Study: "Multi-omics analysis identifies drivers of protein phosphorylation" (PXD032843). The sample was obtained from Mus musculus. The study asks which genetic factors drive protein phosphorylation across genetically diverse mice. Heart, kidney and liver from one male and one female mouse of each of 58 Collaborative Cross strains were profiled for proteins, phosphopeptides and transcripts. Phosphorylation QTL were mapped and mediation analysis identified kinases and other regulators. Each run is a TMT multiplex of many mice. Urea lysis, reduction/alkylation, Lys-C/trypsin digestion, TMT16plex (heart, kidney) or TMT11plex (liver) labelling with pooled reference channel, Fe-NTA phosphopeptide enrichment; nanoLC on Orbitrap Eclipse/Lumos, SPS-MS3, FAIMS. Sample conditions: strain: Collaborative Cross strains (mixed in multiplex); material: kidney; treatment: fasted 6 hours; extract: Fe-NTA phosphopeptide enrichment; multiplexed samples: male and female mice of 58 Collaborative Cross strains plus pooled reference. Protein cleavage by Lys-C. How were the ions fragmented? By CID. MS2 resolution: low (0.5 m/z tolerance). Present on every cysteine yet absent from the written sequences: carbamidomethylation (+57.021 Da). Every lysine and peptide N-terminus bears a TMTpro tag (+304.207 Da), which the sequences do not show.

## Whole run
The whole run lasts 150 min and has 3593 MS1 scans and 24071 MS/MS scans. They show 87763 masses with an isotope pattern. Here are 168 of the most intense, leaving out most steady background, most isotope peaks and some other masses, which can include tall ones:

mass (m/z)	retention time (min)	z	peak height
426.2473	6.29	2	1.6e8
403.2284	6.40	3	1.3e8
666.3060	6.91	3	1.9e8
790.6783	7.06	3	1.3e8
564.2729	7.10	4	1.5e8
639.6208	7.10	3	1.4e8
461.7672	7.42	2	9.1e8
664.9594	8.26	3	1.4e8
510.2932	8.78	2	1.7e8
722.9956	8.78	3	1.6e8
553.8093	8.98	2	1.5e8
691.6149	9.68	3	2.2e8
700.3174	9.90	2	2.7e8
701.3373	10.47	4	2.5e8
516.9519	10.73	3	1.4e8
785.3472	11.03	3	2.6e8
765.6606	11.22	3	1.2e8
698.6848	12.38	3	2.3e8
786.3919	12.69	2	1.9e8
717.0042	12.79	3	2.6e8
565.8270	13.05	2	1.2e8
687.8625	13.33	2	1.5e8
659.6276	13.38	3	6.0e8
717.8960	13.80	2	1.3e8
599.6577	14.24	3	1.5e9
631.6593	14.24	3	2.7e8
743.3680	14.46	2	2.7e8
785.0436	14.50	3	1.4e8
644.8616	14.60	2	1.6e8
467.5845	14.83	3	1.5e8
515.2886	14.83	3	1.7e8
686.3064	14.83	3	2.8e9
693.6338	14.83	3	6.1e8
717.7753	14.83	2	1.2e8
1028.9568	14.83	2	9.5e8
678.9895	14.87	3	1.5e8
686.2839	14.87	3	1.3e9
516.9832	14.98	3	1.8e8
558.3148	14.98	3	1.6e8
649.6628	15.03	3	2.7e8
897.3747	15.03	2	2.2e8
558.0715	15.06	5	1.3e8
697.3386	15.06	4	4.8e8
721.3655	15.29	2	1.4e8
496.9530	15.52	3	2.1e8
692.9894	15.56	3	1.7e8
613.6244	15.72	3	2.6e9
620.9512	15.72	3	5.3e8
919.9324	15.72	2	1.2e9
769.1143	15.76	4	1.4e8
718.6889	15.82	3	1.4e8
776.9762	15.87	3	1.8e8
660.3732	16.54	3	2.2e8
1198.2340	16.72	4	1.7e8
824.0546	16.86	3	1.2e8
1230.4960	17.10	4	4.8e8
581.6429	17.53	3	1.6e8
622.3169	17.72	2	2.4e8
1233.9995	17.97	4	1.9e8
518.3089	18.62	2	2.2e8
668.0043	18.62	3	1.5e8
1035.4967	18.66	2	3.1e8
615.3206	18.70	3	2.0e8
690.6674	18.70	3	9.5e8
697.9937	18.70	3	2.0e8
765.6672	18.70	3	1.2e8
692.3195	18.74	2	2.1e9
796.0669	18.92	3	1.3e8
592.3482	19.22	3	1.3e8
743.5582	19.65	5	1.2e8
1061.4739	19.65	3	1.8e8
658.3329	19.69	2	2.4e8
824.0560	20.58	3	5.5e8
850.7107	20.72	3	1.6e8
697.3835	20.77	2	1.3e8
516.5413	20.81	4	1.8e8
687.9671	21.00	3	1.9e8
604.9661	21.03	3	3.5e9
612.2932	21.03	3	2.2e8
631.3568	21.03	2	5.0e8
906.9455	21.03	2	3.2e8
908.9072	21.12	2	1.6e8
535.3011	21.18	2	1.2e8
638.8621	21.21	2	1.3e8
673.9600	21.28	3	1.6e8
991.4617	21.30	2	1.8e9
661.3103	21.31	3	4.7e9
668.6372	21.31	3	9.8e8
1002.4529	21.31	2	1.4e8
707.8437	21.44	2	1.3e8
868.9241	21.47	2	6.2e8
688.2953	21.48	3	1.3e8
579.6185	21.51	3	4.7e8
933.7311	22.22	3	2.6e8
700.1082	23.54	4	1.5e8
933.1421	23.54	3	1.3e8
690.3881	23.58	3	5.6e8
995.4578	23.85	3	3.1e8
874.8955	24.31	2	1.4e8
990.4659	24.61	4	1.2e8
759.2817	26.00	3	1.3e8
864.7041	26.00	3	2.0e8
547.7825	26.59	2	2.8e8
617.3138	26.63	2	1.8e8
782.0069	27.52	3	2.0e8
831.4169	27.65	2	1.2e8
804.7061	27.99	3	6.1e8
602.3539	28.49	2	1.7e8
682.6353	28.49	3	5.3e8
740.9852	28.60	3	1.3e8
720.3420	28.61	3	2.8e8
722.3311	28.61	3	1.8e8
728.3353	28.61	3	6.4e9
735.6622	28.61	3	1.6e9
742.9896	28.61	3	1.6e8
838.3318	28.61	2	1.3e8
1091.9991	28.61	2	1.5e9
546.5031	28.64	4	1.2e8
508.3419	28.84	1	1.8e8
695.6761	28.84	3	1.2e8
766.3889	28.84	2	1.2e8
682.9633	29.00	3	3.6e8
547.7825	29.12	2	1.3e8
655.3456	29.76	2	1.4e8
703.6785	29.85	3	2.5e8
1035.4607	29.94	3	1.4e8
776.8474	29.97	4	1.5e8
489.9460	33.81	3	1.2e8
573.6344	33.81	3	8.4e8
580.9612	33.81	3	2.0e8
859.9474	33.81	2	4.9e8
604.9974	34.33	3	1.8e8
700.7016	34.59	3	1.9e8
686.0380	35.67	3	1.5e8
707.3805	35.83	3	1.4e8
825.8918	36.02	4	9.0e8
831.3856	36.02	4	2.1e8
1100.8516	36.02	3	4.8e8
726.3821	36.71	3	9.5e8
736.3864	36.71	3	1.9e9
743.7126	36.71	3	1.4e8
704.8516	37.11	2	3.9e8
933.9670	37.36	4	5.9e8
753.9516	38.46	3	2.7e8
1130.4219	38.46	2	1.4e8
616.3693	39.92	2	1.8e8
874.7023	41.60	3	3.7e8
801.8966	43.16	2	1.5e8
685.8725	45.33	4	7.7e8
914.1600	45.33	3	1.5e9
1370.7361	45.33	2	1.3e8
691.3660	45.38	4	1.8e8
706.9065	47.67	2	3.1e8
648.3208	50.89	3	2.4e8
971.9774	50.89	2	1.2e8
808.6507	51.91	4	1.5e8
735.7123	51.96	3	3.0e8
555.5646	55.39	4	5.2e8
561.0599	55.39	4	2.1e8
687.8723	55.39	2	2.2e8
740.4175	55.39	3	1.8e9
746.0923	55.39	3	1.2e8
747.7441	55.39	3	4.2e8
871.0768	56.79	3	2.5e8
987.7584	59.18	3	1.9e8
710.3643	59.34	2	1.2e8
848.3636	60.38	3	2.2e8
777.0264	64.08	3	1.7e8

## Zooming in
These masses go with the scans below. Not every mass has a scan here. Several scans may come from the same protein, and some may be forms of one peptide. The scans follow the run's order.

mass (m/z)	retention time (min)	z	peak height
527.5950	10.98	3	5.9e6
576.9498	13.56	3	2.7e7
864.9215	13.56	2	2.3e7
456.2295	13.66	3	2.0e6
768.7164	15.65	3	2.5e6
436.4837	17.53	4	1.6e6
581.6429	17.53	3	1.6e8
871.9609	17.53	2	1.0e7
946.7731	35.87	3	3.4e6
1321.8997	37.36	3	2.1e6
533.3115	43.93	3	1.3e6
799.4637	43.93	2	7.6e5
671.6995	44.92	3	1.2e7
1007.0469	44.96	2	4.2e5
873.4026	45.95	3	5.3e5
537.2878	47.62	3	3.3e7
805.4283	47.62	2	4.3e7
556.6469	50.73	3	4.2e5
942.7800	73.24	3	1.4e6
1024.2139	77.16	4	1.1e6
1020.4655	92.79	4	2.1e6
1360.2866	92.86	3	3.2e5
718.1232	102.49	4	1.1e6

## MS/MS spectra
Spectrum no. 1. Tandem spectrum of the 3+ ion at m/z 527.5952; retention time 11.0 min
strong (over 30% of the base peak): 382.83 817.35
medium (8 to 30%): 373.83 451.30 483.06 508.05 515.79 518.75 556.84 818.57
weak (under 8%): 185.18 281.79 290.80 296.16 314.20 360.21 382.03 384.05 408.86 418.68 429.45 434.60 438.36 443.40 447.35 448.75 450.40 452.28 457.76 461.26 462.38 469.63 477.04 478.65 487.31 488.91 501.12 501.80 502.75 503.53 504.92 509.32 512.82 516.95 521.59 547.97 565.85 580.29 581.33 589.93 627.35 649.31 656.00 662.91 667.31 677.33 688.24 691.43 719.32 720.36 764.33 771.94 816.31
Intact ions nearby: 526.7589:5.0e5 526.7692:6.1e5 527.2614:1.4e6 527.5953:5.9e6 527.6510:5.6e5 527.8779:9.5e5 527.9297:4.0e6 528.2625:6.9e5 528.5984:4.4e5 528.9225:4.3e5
Plausible peptides:
  S[Phospho]TDEPSEK (prob. 75%)
  ST[Phospho]DEPSEK (prob. 25%)
Source protein: Fructose-1,6-bisphosphatase 1 (Fbp1, Q9QXD6)
Fragments explained for the first candidate: 373.83 is y4-18^2+, 382.83 is y4^2+, 408.86 is b5-98^2+, 447.35 is y5^2+, 451.30 is y1, 457.76 is b5^2+, 504.92 is y6^2+, 556.84 is b7-18^2+, 565.85 is b7^2+, 580.29 is y2, 581.33 is y2 isotope, 667.31 is y3, 688.24 is b3, 719.32 is b4-98, 720.36 is b4-98 isotope, 817.35 is b4

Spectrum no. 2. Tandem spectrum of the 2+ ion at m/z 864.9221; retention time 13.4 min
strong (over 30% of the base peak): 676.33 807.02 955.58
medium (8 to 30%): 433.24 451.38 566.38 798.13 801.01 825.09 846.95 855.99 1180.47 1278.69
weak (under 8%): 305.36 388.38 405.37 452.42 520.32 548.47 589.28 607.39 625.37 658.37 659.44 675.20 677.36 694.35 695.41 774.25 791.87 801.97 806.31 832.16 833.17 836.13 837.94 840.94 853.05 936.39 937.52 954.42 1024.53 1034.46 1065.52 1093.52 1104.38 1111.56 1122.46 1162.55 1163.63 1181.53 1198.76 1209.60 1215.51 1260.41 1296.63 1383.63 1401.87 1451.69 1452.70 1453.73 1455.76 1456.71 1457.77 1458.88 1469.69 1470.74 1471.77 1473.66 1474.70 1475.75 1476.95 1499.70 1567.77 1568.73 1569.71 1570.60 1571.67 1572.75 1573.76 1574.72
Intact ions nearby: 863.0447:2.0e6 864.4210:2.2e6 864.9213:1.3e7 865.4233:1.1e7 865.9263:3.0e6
Plausible peptides:
  QSSS[Phospho]PYEDK (prob. 99%)
Source protein: Serine/arginine repetitive matrix protein 2 (Srrm2, Q8BTI8)
Peaks accounted for: 433.24 is b1, 451.38 is y1, 452.42 is y1 isotope, 520.32 is b2, 566.38 is y2, 607.39 is b3, 676.33 is b4-98, 695.41 is y3, 855.99 is prec-18^2+, 937.52 is y5-18, 955.58 is y5, 1024.53 is y6-98, 1034.46 is b6, 1065.52 is b7-98, 1163.63 is b7, 1180.47 is b8-98, 1181.53 is b8-98 isotope, 1198.76 is y8-98, 1278.69 is b8 or y8-18, 1296.63 is y8

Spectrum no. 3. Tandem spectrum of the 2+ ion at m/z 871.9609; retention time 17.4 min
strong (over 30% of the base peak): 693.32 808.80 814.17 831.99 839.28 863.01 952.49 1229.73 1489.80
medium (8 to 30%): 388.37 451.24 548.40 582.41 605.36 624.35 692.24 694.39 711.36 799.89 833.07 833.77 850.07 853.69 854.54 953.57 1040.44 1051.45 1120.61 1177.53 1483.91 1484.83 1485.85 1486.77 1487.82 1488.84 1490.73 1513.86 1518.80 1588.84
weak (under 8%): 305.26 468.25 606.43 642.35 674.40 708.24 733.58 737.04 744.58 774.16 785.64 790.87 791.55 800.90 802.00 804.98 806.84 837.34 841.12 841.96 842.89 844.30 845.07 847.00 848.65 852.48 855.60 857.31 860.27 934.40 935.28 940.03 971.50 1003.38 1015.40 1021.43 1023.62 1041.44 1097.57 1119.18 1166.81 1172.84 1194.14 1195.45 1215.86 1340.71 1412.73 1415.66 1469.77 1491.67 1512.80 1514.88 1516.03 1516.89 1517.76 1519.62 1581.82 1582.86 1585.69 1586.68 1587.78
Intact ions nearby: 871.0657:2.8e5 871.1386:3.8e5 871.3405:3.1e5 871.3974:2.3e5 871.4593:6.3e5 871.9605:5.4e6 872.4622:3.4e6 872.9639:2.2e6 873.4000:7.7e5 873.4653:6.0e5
Plausible peptides:
  YRS[Phospho]PYSGPK (prob. 95%)
Source protein: RNA-binding protein 39 (Rbm39, Q8VH51)
Peaks accounted for: 451.24 is y1, 468.25 is b1, 548.40 is y2, 605.36 is y3, 624.35 is b2, 674.40 is y4-18, 693.32 is b3-98, 694.39 is b3-98 isotope, 863.01 is prec-18^2+, 934.40 is y6-18, 935.28 is y6-18 isotope, 952.49 is y6, 1040.44 is b6-98, 1041.44 is b6-98 isotope, 1051.45 is b5, 1097.57 is b7-98, 1177.53 is b7-18, 1195.45 is b7

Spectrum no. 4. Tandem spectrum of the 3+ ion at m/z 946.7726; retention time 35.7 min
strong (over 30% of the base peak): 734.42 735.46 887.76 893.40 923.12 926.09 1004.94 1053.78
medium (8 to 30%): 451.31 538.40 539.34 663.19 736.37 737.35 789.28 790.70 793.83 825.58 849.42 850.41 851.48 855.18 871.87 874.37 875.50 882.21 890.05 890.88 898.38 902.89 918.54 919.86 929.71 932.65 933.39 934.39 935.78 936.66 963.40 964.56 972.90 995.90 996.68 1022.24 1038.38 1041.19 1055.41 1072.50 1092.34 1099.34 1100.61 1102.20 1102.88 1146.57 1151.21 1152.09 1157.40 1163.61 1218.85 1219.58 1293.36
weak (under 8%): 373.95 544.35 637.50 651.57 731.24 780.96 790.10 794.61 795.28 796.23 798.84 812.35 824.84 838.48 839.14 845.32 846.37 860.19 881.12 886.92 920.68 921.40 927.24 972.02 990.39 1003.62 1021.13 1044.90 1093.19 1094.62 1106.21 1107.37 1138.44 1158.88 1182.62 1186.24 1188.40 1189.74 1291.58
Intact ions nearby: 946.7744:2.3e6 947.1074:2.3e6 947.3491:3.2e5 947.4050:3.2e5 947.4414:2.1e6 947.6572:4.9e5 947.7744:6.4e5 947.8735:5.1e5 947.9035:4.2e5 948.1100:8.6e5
Plausible peptides:
  AVS[Phospho]MHEVNM[Oxidation]EM[Oxidation]AENDPVSK (prob. 90%)
Source protein: Sodium/calcium exchanger 1 (Slc8a1, P70414)
Peaks accounted for: 451.31 is y1, 538.40 is y2, 539.34 is y2 isotope, 544.35 is b3-98, 637.50 is y3, 651.57 is b9-98^2+, 734.42 is y4, 793.83 is y11^2+, 812.35 is b5-98, 824.84 is b12-98^2+, 838.48 is b11^2+, 849.42 is y5, 850.41 is y5 isotope, 963.40 is y6, 1099.34 is y16^2+, 1102.20 is b17-98^2+, 1138.44 is b7, 1146.57 is y8-17, 1151.21 is b17^2+, 1163.61 is y8, 1182.62 is y17^2+

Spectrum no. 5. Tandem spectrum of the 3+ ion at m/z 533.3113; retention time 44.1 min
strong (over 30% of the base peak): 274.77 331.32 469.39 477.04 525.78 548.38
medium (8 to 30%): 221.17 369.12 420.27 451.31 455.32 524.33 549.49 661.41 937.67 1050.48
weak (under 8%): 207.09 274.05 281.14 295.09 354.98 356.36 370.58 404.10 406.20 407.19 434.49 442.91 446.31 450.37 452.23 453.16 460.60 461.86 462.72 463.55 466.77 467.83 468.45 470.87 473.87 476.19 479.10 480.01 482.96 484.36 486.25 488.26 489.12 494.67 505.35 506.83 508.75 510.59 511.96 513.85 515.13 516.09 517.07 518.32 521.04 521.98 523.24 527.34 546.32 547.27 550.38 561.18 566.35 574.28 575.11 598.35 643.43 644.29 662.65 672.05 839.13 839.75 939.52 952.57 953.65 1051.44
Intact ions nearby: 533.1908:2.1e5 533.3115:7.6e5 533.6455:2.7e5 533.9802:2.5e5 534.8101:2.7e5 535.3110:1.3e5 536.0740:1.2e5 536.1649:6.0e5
Plausible peptides:
  EDIM[Oxidation]QLPK (prob. 90%)
Source protein: Replication protein A 14 kDa subunit (Rpa3, Q9CQ71)
Peaks accounted for: 274.77 is y2^2+, 331.32 is y3^2+, 406.20 is a1, 451.31 is y1, 452.23 is y1 isotope, 469.39 is b5^2+, 525.78 is b6^2+ or y6^2+, 548.38 is y2, 549.49 is y2 isotope, 661.41 is y3, 937.67 is b5, 1050.48 is b6, 1051.44 is b6 isotope

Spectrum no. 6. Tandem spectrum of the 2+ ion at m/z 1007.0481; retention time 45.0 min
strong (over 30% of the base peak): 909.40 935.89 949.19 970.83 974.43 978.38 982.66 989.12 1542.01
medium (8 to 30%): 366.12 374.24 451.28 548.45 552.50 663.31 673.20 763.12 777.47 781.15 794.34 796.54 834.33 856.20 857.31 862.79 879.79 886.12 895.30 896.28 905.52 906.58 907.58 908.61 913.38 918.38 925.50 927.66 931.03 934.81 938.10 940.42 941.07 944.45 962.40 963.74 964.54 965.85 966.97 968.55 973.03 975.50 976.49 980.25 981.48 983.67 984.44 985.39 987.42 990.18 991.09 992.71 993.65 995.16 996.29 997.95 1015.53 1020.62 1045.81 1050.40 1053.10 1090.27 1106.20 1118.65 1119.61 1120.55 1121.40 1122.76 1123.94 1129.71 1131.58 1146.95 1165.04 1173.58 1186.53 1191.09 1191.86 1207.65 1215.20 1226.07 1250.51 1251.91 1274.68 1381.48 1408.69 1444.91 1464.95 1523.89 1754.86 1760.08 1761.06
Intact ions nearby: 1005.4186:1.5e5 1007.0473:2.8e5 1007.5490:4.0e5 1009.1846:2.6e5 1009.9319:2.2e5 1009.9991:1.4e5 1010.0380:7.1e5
Plausible peptides:
  S[Phospho]PGHMVILNQTK (prob. 90%)
Source protein: SAFB-like transcription modulator (Sltm, Q8CH25)
Peaks accounted for: 451.28 is y1, 777.47 is y4-17, 794.34 is y4, 907.58 is y5, 908.61 is y5 isotope, 997.95 is prec-18^2+, 1020.62 is y6, 1119.61 is y7, 1120.55 is y7 isotope, 1444.91 is y10, 1523.89 is y11-18, 1542.01 is y11

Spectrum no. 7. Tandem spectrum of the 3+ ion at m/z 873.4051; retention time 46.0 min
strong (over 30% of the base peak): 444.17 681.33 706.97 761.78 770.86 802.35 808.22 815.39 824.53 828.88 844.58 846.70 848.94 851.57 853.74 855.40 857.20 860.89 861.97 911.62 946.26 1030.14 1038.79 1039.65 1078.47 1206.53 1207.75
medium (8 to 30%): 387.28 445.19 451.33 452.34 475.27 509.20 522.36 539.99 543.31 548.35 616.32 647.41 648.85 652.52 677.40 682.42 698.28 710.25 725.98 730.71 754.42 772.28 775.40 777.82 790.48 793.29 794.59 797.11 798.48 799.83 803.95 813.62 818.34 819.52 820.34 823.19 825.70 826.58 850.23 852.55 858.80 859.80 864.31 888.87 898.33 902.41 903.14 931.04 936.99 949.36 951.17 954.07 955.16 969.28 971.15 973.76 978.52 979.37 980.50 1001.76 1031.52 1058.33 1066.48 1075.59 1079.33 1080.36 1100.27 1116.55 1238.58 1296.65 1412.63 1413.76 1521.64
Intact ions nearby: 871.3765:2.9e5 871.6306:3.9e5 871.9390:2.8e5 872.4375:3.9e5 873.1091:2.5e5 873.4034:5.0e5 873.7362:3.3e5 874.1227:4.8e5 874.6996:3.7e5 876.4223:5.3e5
Plausible peptides:
  EEGSELEQPFAQATSS[Phospho]VGPDR (prob. 70%)
  EEGSELEQPFAQATS[Phospho]SVGPDR (prob. 20%)
  EEGSELEQPFAQAT[Phospho]SSVGPDR (prob. 5%)
Source protein: Scaffold attachment factor B1 (Safb, D3YXK2) (or a close relative)
Fragments explained for the first candidate: 387.28 is y3, 444.17 is y4, 445.19 is y4 isotope, 543.31 is y5, 706.97 is y13^2+, 710.25 is y6, 725.98 is b10^2+, 770.86 is y14^2+, 797.11 is y7, 818.34 is b5-18, 860.89 is b13^2+, 898.33 is y8, 911.62 is b14^2+, 949.36 is b6, 969.28 is y9, 1078.47 is b7, 1079.33 is b7 isotope, 1206.53 is b8, 1412.63 is y13, 1413.76 is y13 isotope, 1521.64 is b11

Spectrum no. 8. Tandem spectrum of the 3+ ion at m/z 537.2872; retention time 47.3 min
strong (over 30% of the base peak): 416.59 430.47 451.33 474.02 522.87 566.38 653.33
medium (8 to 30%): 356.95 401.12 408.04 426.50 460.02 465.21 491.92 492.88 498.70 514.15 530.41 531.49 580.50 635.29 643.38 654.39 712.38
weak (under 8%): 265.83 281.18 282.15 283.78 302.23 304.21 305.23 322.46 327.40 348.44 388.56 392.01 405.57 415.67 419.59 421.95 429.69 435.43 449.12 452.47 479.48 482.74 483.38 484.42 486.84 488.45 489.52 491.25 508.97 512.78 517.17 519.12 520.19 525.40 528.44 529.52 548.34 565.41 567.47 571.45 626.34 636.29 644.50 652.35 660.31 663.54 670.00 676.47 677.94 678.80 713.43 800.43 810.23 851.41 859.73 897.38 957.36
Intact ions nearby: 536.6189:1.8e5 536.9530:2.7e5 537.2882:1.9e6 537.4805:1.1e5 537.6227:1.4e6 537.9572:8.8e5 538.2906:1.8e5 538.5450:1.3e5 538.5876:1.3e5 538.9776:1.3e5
Plausible peptides:
  PQLS[Phospho]FSDK (prob. 99%)
Source protein: Protein kinase C delta type (Prkcd, P28867)
Peaks accounted for: 356.95 is b4-98^2+, 401.12 is y4^2+, 430.47 is b5-98^2+, 435.43 is y5-98^2+, 451.33 is y1, 452.47 is y1 isotope, 474.02 is b6-98^2+, 491.92 is y6-98^2+, 522.87 is b6^2+, 530.41 is b2, 548.34 is y2-18, 566.38 is y2, 567.47 is y2 isotope, 580.50 is b7^2+, 635.29 is y3-18, 636.29 is y3-18 isotope, 643.38 is b3, 644.50 is b3 isotope, 653.33 is y3, 654.39 is y3 isotope, 712.38 is b4-98, 713.43 is b4-98 isotope, 800.43 is y4

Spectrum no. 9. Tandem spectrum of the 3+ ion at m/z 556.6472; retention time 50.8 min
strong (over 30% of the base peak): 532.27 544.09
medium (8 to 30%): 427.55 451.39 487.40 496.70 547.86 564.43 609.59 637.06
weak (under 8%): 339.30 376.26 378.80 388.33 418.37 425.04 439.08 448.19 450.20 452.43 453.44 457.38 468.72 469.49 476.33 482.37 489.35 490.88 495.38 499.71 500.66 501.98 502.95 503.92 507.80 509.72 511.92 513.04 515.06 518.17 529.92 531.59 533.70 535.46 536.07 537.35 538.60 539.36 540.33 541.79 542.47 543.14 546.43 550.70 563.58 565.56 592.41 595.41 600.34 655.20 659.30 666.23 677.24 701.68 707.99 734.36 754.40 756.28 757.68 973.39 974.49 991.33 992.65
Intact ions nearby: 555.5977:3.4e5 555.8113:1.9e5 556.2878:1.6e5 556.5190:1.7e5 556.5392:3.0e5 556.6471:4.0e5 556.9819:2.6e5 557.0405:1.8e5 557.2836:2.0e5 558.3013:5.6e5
Plausible peptides:
  YEGLGS[Phospho]LLK (prob. 95%)
Source protein: Dedicator of cytokinesis protein 5 (Dock5, B2RY04)
Peaks accounted for: 451.39 is y1, 452.43 is y1 isotope, 487.40 is b6-18^2+ or y7-98^2+, 496.70 is b6^2+, 507.80 is y6^2+, 544.09 is b7-18^2+, 546.43 is y2-18, 564.43 is y2, 565.56 is y2 isotope, 609.59 is b8^2+, 991.33 is b6

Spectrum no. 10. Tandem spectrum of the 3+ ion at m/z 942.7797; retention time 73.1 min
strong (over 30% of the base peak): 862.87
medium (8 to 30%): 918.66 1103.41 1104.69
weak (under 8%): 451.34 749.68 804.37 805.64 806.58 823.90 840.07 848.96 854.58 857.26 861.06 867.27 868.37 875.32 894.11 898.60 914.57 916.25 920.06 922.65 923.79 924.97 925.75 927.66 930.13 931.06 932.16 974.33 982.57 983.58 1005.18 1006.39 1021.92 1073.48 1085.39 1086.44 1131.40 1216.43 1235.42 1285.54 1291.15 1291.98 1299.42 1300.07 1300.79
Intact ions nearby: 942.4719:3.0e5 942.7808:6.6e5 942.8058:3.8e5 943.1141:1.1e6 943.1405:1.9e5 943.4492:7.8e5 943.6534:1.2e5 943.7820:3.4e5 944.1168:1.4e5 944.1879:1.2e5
Plausible peptides:
  MLSHDPDPNGELLPGS[Phospho]PTPEEPI (prob. 60%)
  MLSHDPDPNGELLPGSPT[Phospho]PEEPI (prob. 30%)
Source protein: Monocarboxylate transporter 8 (Slc16a2, O70324)
Fragments explained for the first candidate: 862.87 is b13^2+, 974.33 is b16-98^2+, 1085.39 is y10-18, 1086.44 is y10-18 isotope, 1103.41 is y10, 1300.07 is b21^2+

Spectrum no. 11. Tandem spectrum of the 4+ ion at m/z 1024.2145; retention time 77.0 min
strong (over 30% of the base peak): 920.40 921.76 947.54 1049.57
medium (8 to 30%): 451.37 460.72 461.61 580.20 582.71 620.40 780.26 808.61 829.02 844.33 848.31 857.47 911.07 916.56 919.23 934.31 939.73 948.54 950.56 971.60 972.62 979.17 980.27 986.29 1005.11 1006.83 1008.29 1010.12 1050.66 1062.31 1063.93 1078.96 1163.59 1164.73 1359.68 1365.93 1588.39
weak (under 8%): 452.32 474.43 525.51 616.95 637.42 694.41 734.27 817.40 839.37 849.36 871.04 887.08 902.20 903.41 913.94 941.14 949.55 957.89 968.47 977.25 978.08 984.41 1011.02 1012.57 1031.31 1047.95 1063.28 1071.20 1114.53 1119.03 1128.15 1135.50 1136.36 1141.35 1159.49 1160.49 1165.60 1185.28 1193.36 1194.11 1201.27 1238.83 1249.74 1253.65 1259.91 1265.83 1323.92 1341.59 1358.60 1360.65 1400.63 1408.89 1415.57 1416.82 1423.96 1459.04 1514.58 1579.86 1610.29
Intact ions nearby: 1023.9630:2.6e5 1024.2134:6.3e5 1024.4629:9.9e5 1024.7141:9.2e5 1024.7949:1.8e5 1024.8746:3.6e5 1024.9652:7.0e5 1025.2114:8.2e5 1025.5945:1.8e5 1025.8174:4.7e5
Plausible peptides:
  DTVNNVDTS[Phospho]SSDFTM[Oxidation]LQEMEEASLEPENEK (prob. 25%)
  DTVNNVDTSS[Phospho]SDFTMLQEM[Oxidation]EEASLEPENEK (prob. 20%)
  DTVNNVDTSS[Phospho]SDFTM[Oxidation]LQEMEEASLEPENEK (prob. 15%)
  DTVNNVDTSSS[Phospho]DFTM[Oxidation]LQEMEEASLEPENEK (prob. 15%)
Source protein: Scaffold attachment factor B1 (Safb, D3YXK2), if the peptide is right
Fragments explained for the first candidate: 451.37 is y1, 452.32 is y1 isotope, 460.72 is y5^2+, 620.40 is b3, 694.41 is y3, 848.31 is b5, 849.36 is b5 isotope, 920.40 is y5, 947.54 is b6, 948.54 is b6 isotope, 1008.29 is b15^2+, 1049.57 is y6, 1050.66 is y6 isotope, 1163.59 is b8, 1400.63 is b10-17

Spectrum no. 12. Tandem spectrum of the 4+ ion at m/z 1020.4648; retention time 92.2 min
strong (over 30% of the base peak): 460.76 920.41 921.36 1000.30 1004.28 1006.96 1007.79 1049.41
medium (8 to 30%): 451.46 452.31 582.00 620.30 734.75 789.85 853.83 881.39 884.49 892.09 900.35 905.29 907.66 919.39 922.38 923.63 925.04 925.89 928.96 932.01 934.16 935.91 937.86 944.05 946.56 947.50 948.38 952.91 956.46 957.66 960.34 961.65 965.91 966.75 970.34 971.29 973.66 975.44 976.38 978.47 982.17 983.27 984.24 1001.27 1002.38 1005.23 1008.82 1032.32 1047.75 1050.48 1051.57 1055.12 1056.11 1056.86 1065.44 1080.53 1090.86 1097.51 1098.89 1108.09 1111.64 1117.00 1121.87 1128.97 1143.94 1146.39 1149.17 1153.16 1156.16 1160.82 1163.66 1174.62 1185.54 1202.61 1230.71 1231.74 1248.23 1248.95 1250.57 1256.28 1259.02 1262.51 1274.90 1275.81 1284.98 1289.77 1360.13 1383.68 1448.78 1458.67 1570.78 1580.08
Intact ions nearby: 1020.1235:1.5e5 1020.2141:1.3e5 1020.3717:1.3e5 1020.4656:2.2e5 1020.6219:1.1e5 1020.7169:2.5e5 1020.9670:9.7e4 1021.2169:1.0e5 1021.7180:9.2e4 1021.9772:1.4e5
Plausible peptides:
  DTVNNVDTS[Phospho]SSDFTMLQEMEEASLEPENEK at M+1 (prob. 25%)
  DTVNNVDTSS[Phospho]SDFTMLQEMEEASLEPENEK at M+1 (prob. 25%)
  DTVNNVDTSSS[Phospho]DFTMLQEMEEASLEPENEK at M+1 (prob. 20%)
  DTVNNVDTSSSDFT[Phospho]MLQEMEEASLEPENEK at M+1 (prob. 10%)
Source protein: Scaffold attachment factor B1 (Safb, D3YXK2), if the peptide is right
Fragments explained for the first candidate: 451.46 is y1, 460.76 is y5^2+, 620.30 is b3, 920.41 is y5, 921.36 is y5 isotope, 947.50 is b6, 948.38 is b6 isotope, 1000.30 is b15^2+, 1049.41 is y6, 1050.48 is y6 isotope, 1163.66 is b8, 1250.57 is b19^2+

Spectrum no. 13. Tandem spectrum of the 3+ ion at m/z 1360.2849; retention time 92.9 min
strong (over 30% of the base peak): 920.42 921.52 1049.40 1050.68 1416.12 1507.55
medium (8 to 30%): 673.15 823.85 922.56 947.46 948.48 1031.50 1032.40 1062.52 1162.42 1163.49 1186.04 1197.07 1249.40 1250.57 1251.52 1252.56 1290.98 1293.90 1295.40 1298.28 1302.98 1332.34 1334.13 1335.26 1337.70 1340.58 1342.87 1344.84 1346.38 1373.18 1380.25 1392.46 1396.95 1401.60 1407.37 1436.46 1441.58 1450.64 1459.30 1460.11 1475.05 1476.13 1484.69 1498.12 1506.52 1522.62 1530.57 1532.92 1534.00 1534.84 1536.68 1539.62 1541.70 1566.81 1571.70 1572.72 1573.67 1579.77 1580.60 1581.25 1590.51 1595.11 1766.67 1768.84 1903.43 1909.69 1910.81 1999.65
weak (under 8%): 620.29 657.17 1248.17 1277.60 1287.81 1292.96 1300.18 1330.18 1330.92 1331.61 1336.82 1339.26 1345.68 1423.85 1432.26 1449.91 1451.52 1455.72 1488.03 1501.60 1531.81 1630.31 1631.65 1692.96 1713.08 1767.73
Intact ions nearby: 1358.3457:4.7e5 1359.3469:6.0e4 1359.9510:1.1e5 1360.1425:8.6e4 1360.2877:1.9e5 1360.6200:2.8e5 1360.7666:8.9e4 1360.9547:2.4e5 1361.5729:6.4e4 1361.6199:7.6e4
Plausible peptides:
  DTVNNVDTSSS[Phospho]DFTMLQEMEEASLEPENEK at M+1 (prob. 35%)
  DTVNNVDTSSSDFT[Phospho]MLQEMEEASLEPENEK at M+1 (prob. 30%)
  DTVNNVDTSS[Phospho]SDFTMLQEMEEASLEPENEK at M+1 (prob. 15%)
  DTVNNVDTS[Phospho]SSDFTMLQEMEEASLEPENEK at M+1 (prob. 10%)
Source protein: Scaffold attachment factor B1 (Safb, D3YXK2)
Fragments explained for the first candidate: 620.29 is b3, 920.42 is y5, 921.52 is y5 isotope, 947.46 is b6, 948.48 is b6 isotope, 1031.50 is y6-18 or y15-18^2+, 1049.40 is y6, 1062.52 is b7, 1162.42 is y7, 1163.49 is b8, 1249.40 is y8, 1250.57 is b9 or b19^2+, 1287.81 is y19^2+, 1330.92 is b21-98^2+, 1337.70 is b10, 1530.57 is b25-98^2+, 1579.77 is b25^2+, 1766.67 is b13, 1767.73 is b13 isotope

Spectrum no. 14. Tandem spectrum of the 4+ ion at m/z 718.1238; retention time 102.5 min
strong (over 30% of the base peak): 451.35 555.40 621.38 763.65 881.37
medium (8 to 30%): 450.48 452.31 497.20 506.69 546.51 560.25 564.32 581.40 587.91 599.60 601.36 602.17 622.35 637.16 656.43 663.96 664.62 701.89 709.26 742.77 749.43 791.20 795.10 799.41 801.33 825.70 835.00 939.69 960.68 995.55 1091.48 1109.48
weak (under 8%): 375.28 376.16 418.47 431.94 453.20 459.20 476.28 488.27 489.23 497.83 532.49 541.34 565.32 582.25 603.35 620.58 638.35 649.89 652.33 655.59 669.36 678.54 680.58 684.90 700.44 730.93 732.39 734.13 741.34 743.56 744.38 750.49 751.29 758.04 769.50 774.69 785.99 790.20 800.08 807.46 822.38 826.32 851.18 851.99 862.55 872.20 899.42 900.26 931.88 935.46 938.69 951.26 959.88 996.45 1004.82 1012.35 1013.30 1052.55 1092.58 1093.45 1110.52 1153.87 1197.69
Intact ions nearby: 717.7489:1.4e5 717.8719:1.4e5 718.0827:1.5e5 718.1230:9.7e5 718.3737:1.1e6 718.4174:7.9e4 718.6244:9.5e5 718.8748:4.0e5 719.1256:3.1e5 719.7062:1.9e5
Plausible peptides:
  AS[Phospho]TFCGTPDYIAPEILQGLK (prob. 65%)
  AST[Phospho]FCGTPDYIAPEILQGLK (prob. 30%)
Source protein: Protein kinase C delta type (Prkcd, P28867)
Fragments explained for the first candidate: 376.16 is b1, 451.35 is y1, 452.31 is y1 isotope, 555.40 is b7^2+, 564.32 is y2, 565.32 is y2 isotope, 601.36 is y8^2+, 621.38 is y3, 622.35 is y3 isotope, 637.16 is y9^2+, 742.77 is b10^2+, 749.43 is y4, 791.20 is b4, 799.41 is b11^2+, 835.00 is b12^2+, 862.55 is y5, 881.37 is y13^2+, 995.55 is b15-18^2+, 1091.48 is b7-18, 1092.58 is b7-18 isotope, 1109.48 is b7, 1110.52 is b7 isotope

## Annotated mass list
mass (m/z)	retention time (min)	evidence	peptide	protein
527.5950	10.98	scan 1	S[Phospho]TDEPSEK (site uncertain)	Fbp1
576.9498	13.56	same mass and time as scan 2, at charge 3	QSSS[Phospho]PYEDK	Srrm2
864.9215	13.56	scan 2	QSSS[Phospho]PYEDK	Srrm2
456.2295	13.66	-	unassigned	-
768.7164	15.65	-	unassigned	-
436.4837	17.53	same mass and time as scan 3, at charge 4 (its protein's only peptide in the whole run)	YRS[Phospho]PYSGPK	Rbm39 (rests on one peptide)
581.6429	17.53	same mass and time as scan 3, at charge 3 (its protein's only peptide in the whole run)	YRS[Phospho]PYSGPK	Rbm39 (rests on one peptide)
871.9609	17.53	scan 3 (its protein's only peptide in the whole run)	YRS[Phospho]PYSGPK	Rbm39 (rests on one peptide)
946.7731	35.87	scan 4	AVS[Phospho]MHEVNM[Oxidation]EM[Oxidation]AENDPVSK	Slc8a1
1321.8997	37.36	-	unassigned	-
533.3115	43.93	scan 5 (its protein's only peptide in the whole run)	EDIM[Oxidation]QLPK	Rpa3 (rests on one peptide)
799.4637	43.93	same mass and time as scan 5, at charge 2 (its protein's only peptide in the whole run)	EDIM[Oxidation]QLPK	Rpa3 (rests on one peptide)
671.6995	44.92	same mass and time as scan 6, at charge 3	S[Phospho]PGHMVILNQTK	Sltm
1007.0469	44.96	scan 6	S[Phospho]PGHMVILNQTK	Sltm
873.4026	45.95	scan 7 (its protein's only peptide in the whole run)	EEGSELEQPFAQATSS[Phospho]VGPDR (site uncertain)	Safb (or a close relative) (rests on one peptide)
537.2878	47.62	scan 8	PQLS[Phospho]FSDK	Prkcd
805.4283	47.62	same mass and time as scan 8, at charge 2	PQLS[Phospho]FSDK	Prkcd
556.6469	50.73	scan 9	YEGLGS[Phospho]LLK	Dock5
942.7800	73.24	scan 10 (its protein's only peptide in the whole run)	MLSHDPDPNGELLPGS[Phospho]PTPEEPI (site uncertain)	Slc16a2 (rests on one peptide)
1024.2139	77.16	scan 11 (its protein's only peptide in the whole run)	DTVNNVDTS[Phospho]SSDFTM[Oxidation]LQEMEEASLEPENEK (only a guess)	Safb, if the peptide is right (rests on one peptide)
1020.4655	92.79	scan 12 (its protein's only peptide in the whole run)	DTVNNVDTS[Phospho]SSDFTMLQEMEEASLEPENEK at M+1 (only a guess)	Safb, if the peptide is right (rests on one peptide)
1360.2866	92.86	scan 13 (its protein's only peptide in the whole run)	DTVNNVDTSSS[Phospho]DFTMLQEMEEASLEPENEK at M+1 (site uncertain)	Safb (rests on one peptide)
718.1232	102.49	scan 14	AS[Phospho]TFCGTPDYIAPEILQGLK (site uncertain)	Prkcd

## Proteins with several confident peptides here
- Scans 7 and 13: 2 peptides of Scaffold attachment factor B1 (Safb, D3YXK2). These scans cover residues 187-216 and 232-252 of its 937 residues. 1 of the peptides could also come from a close relative. Scans 11 and 12 may belong here too.
- Scans 8 and 14: 2 peptides of Protein kinase C delta type (Prkcd, P28867). These scans cover residues 503-522 and 640-647 of its 674 residues.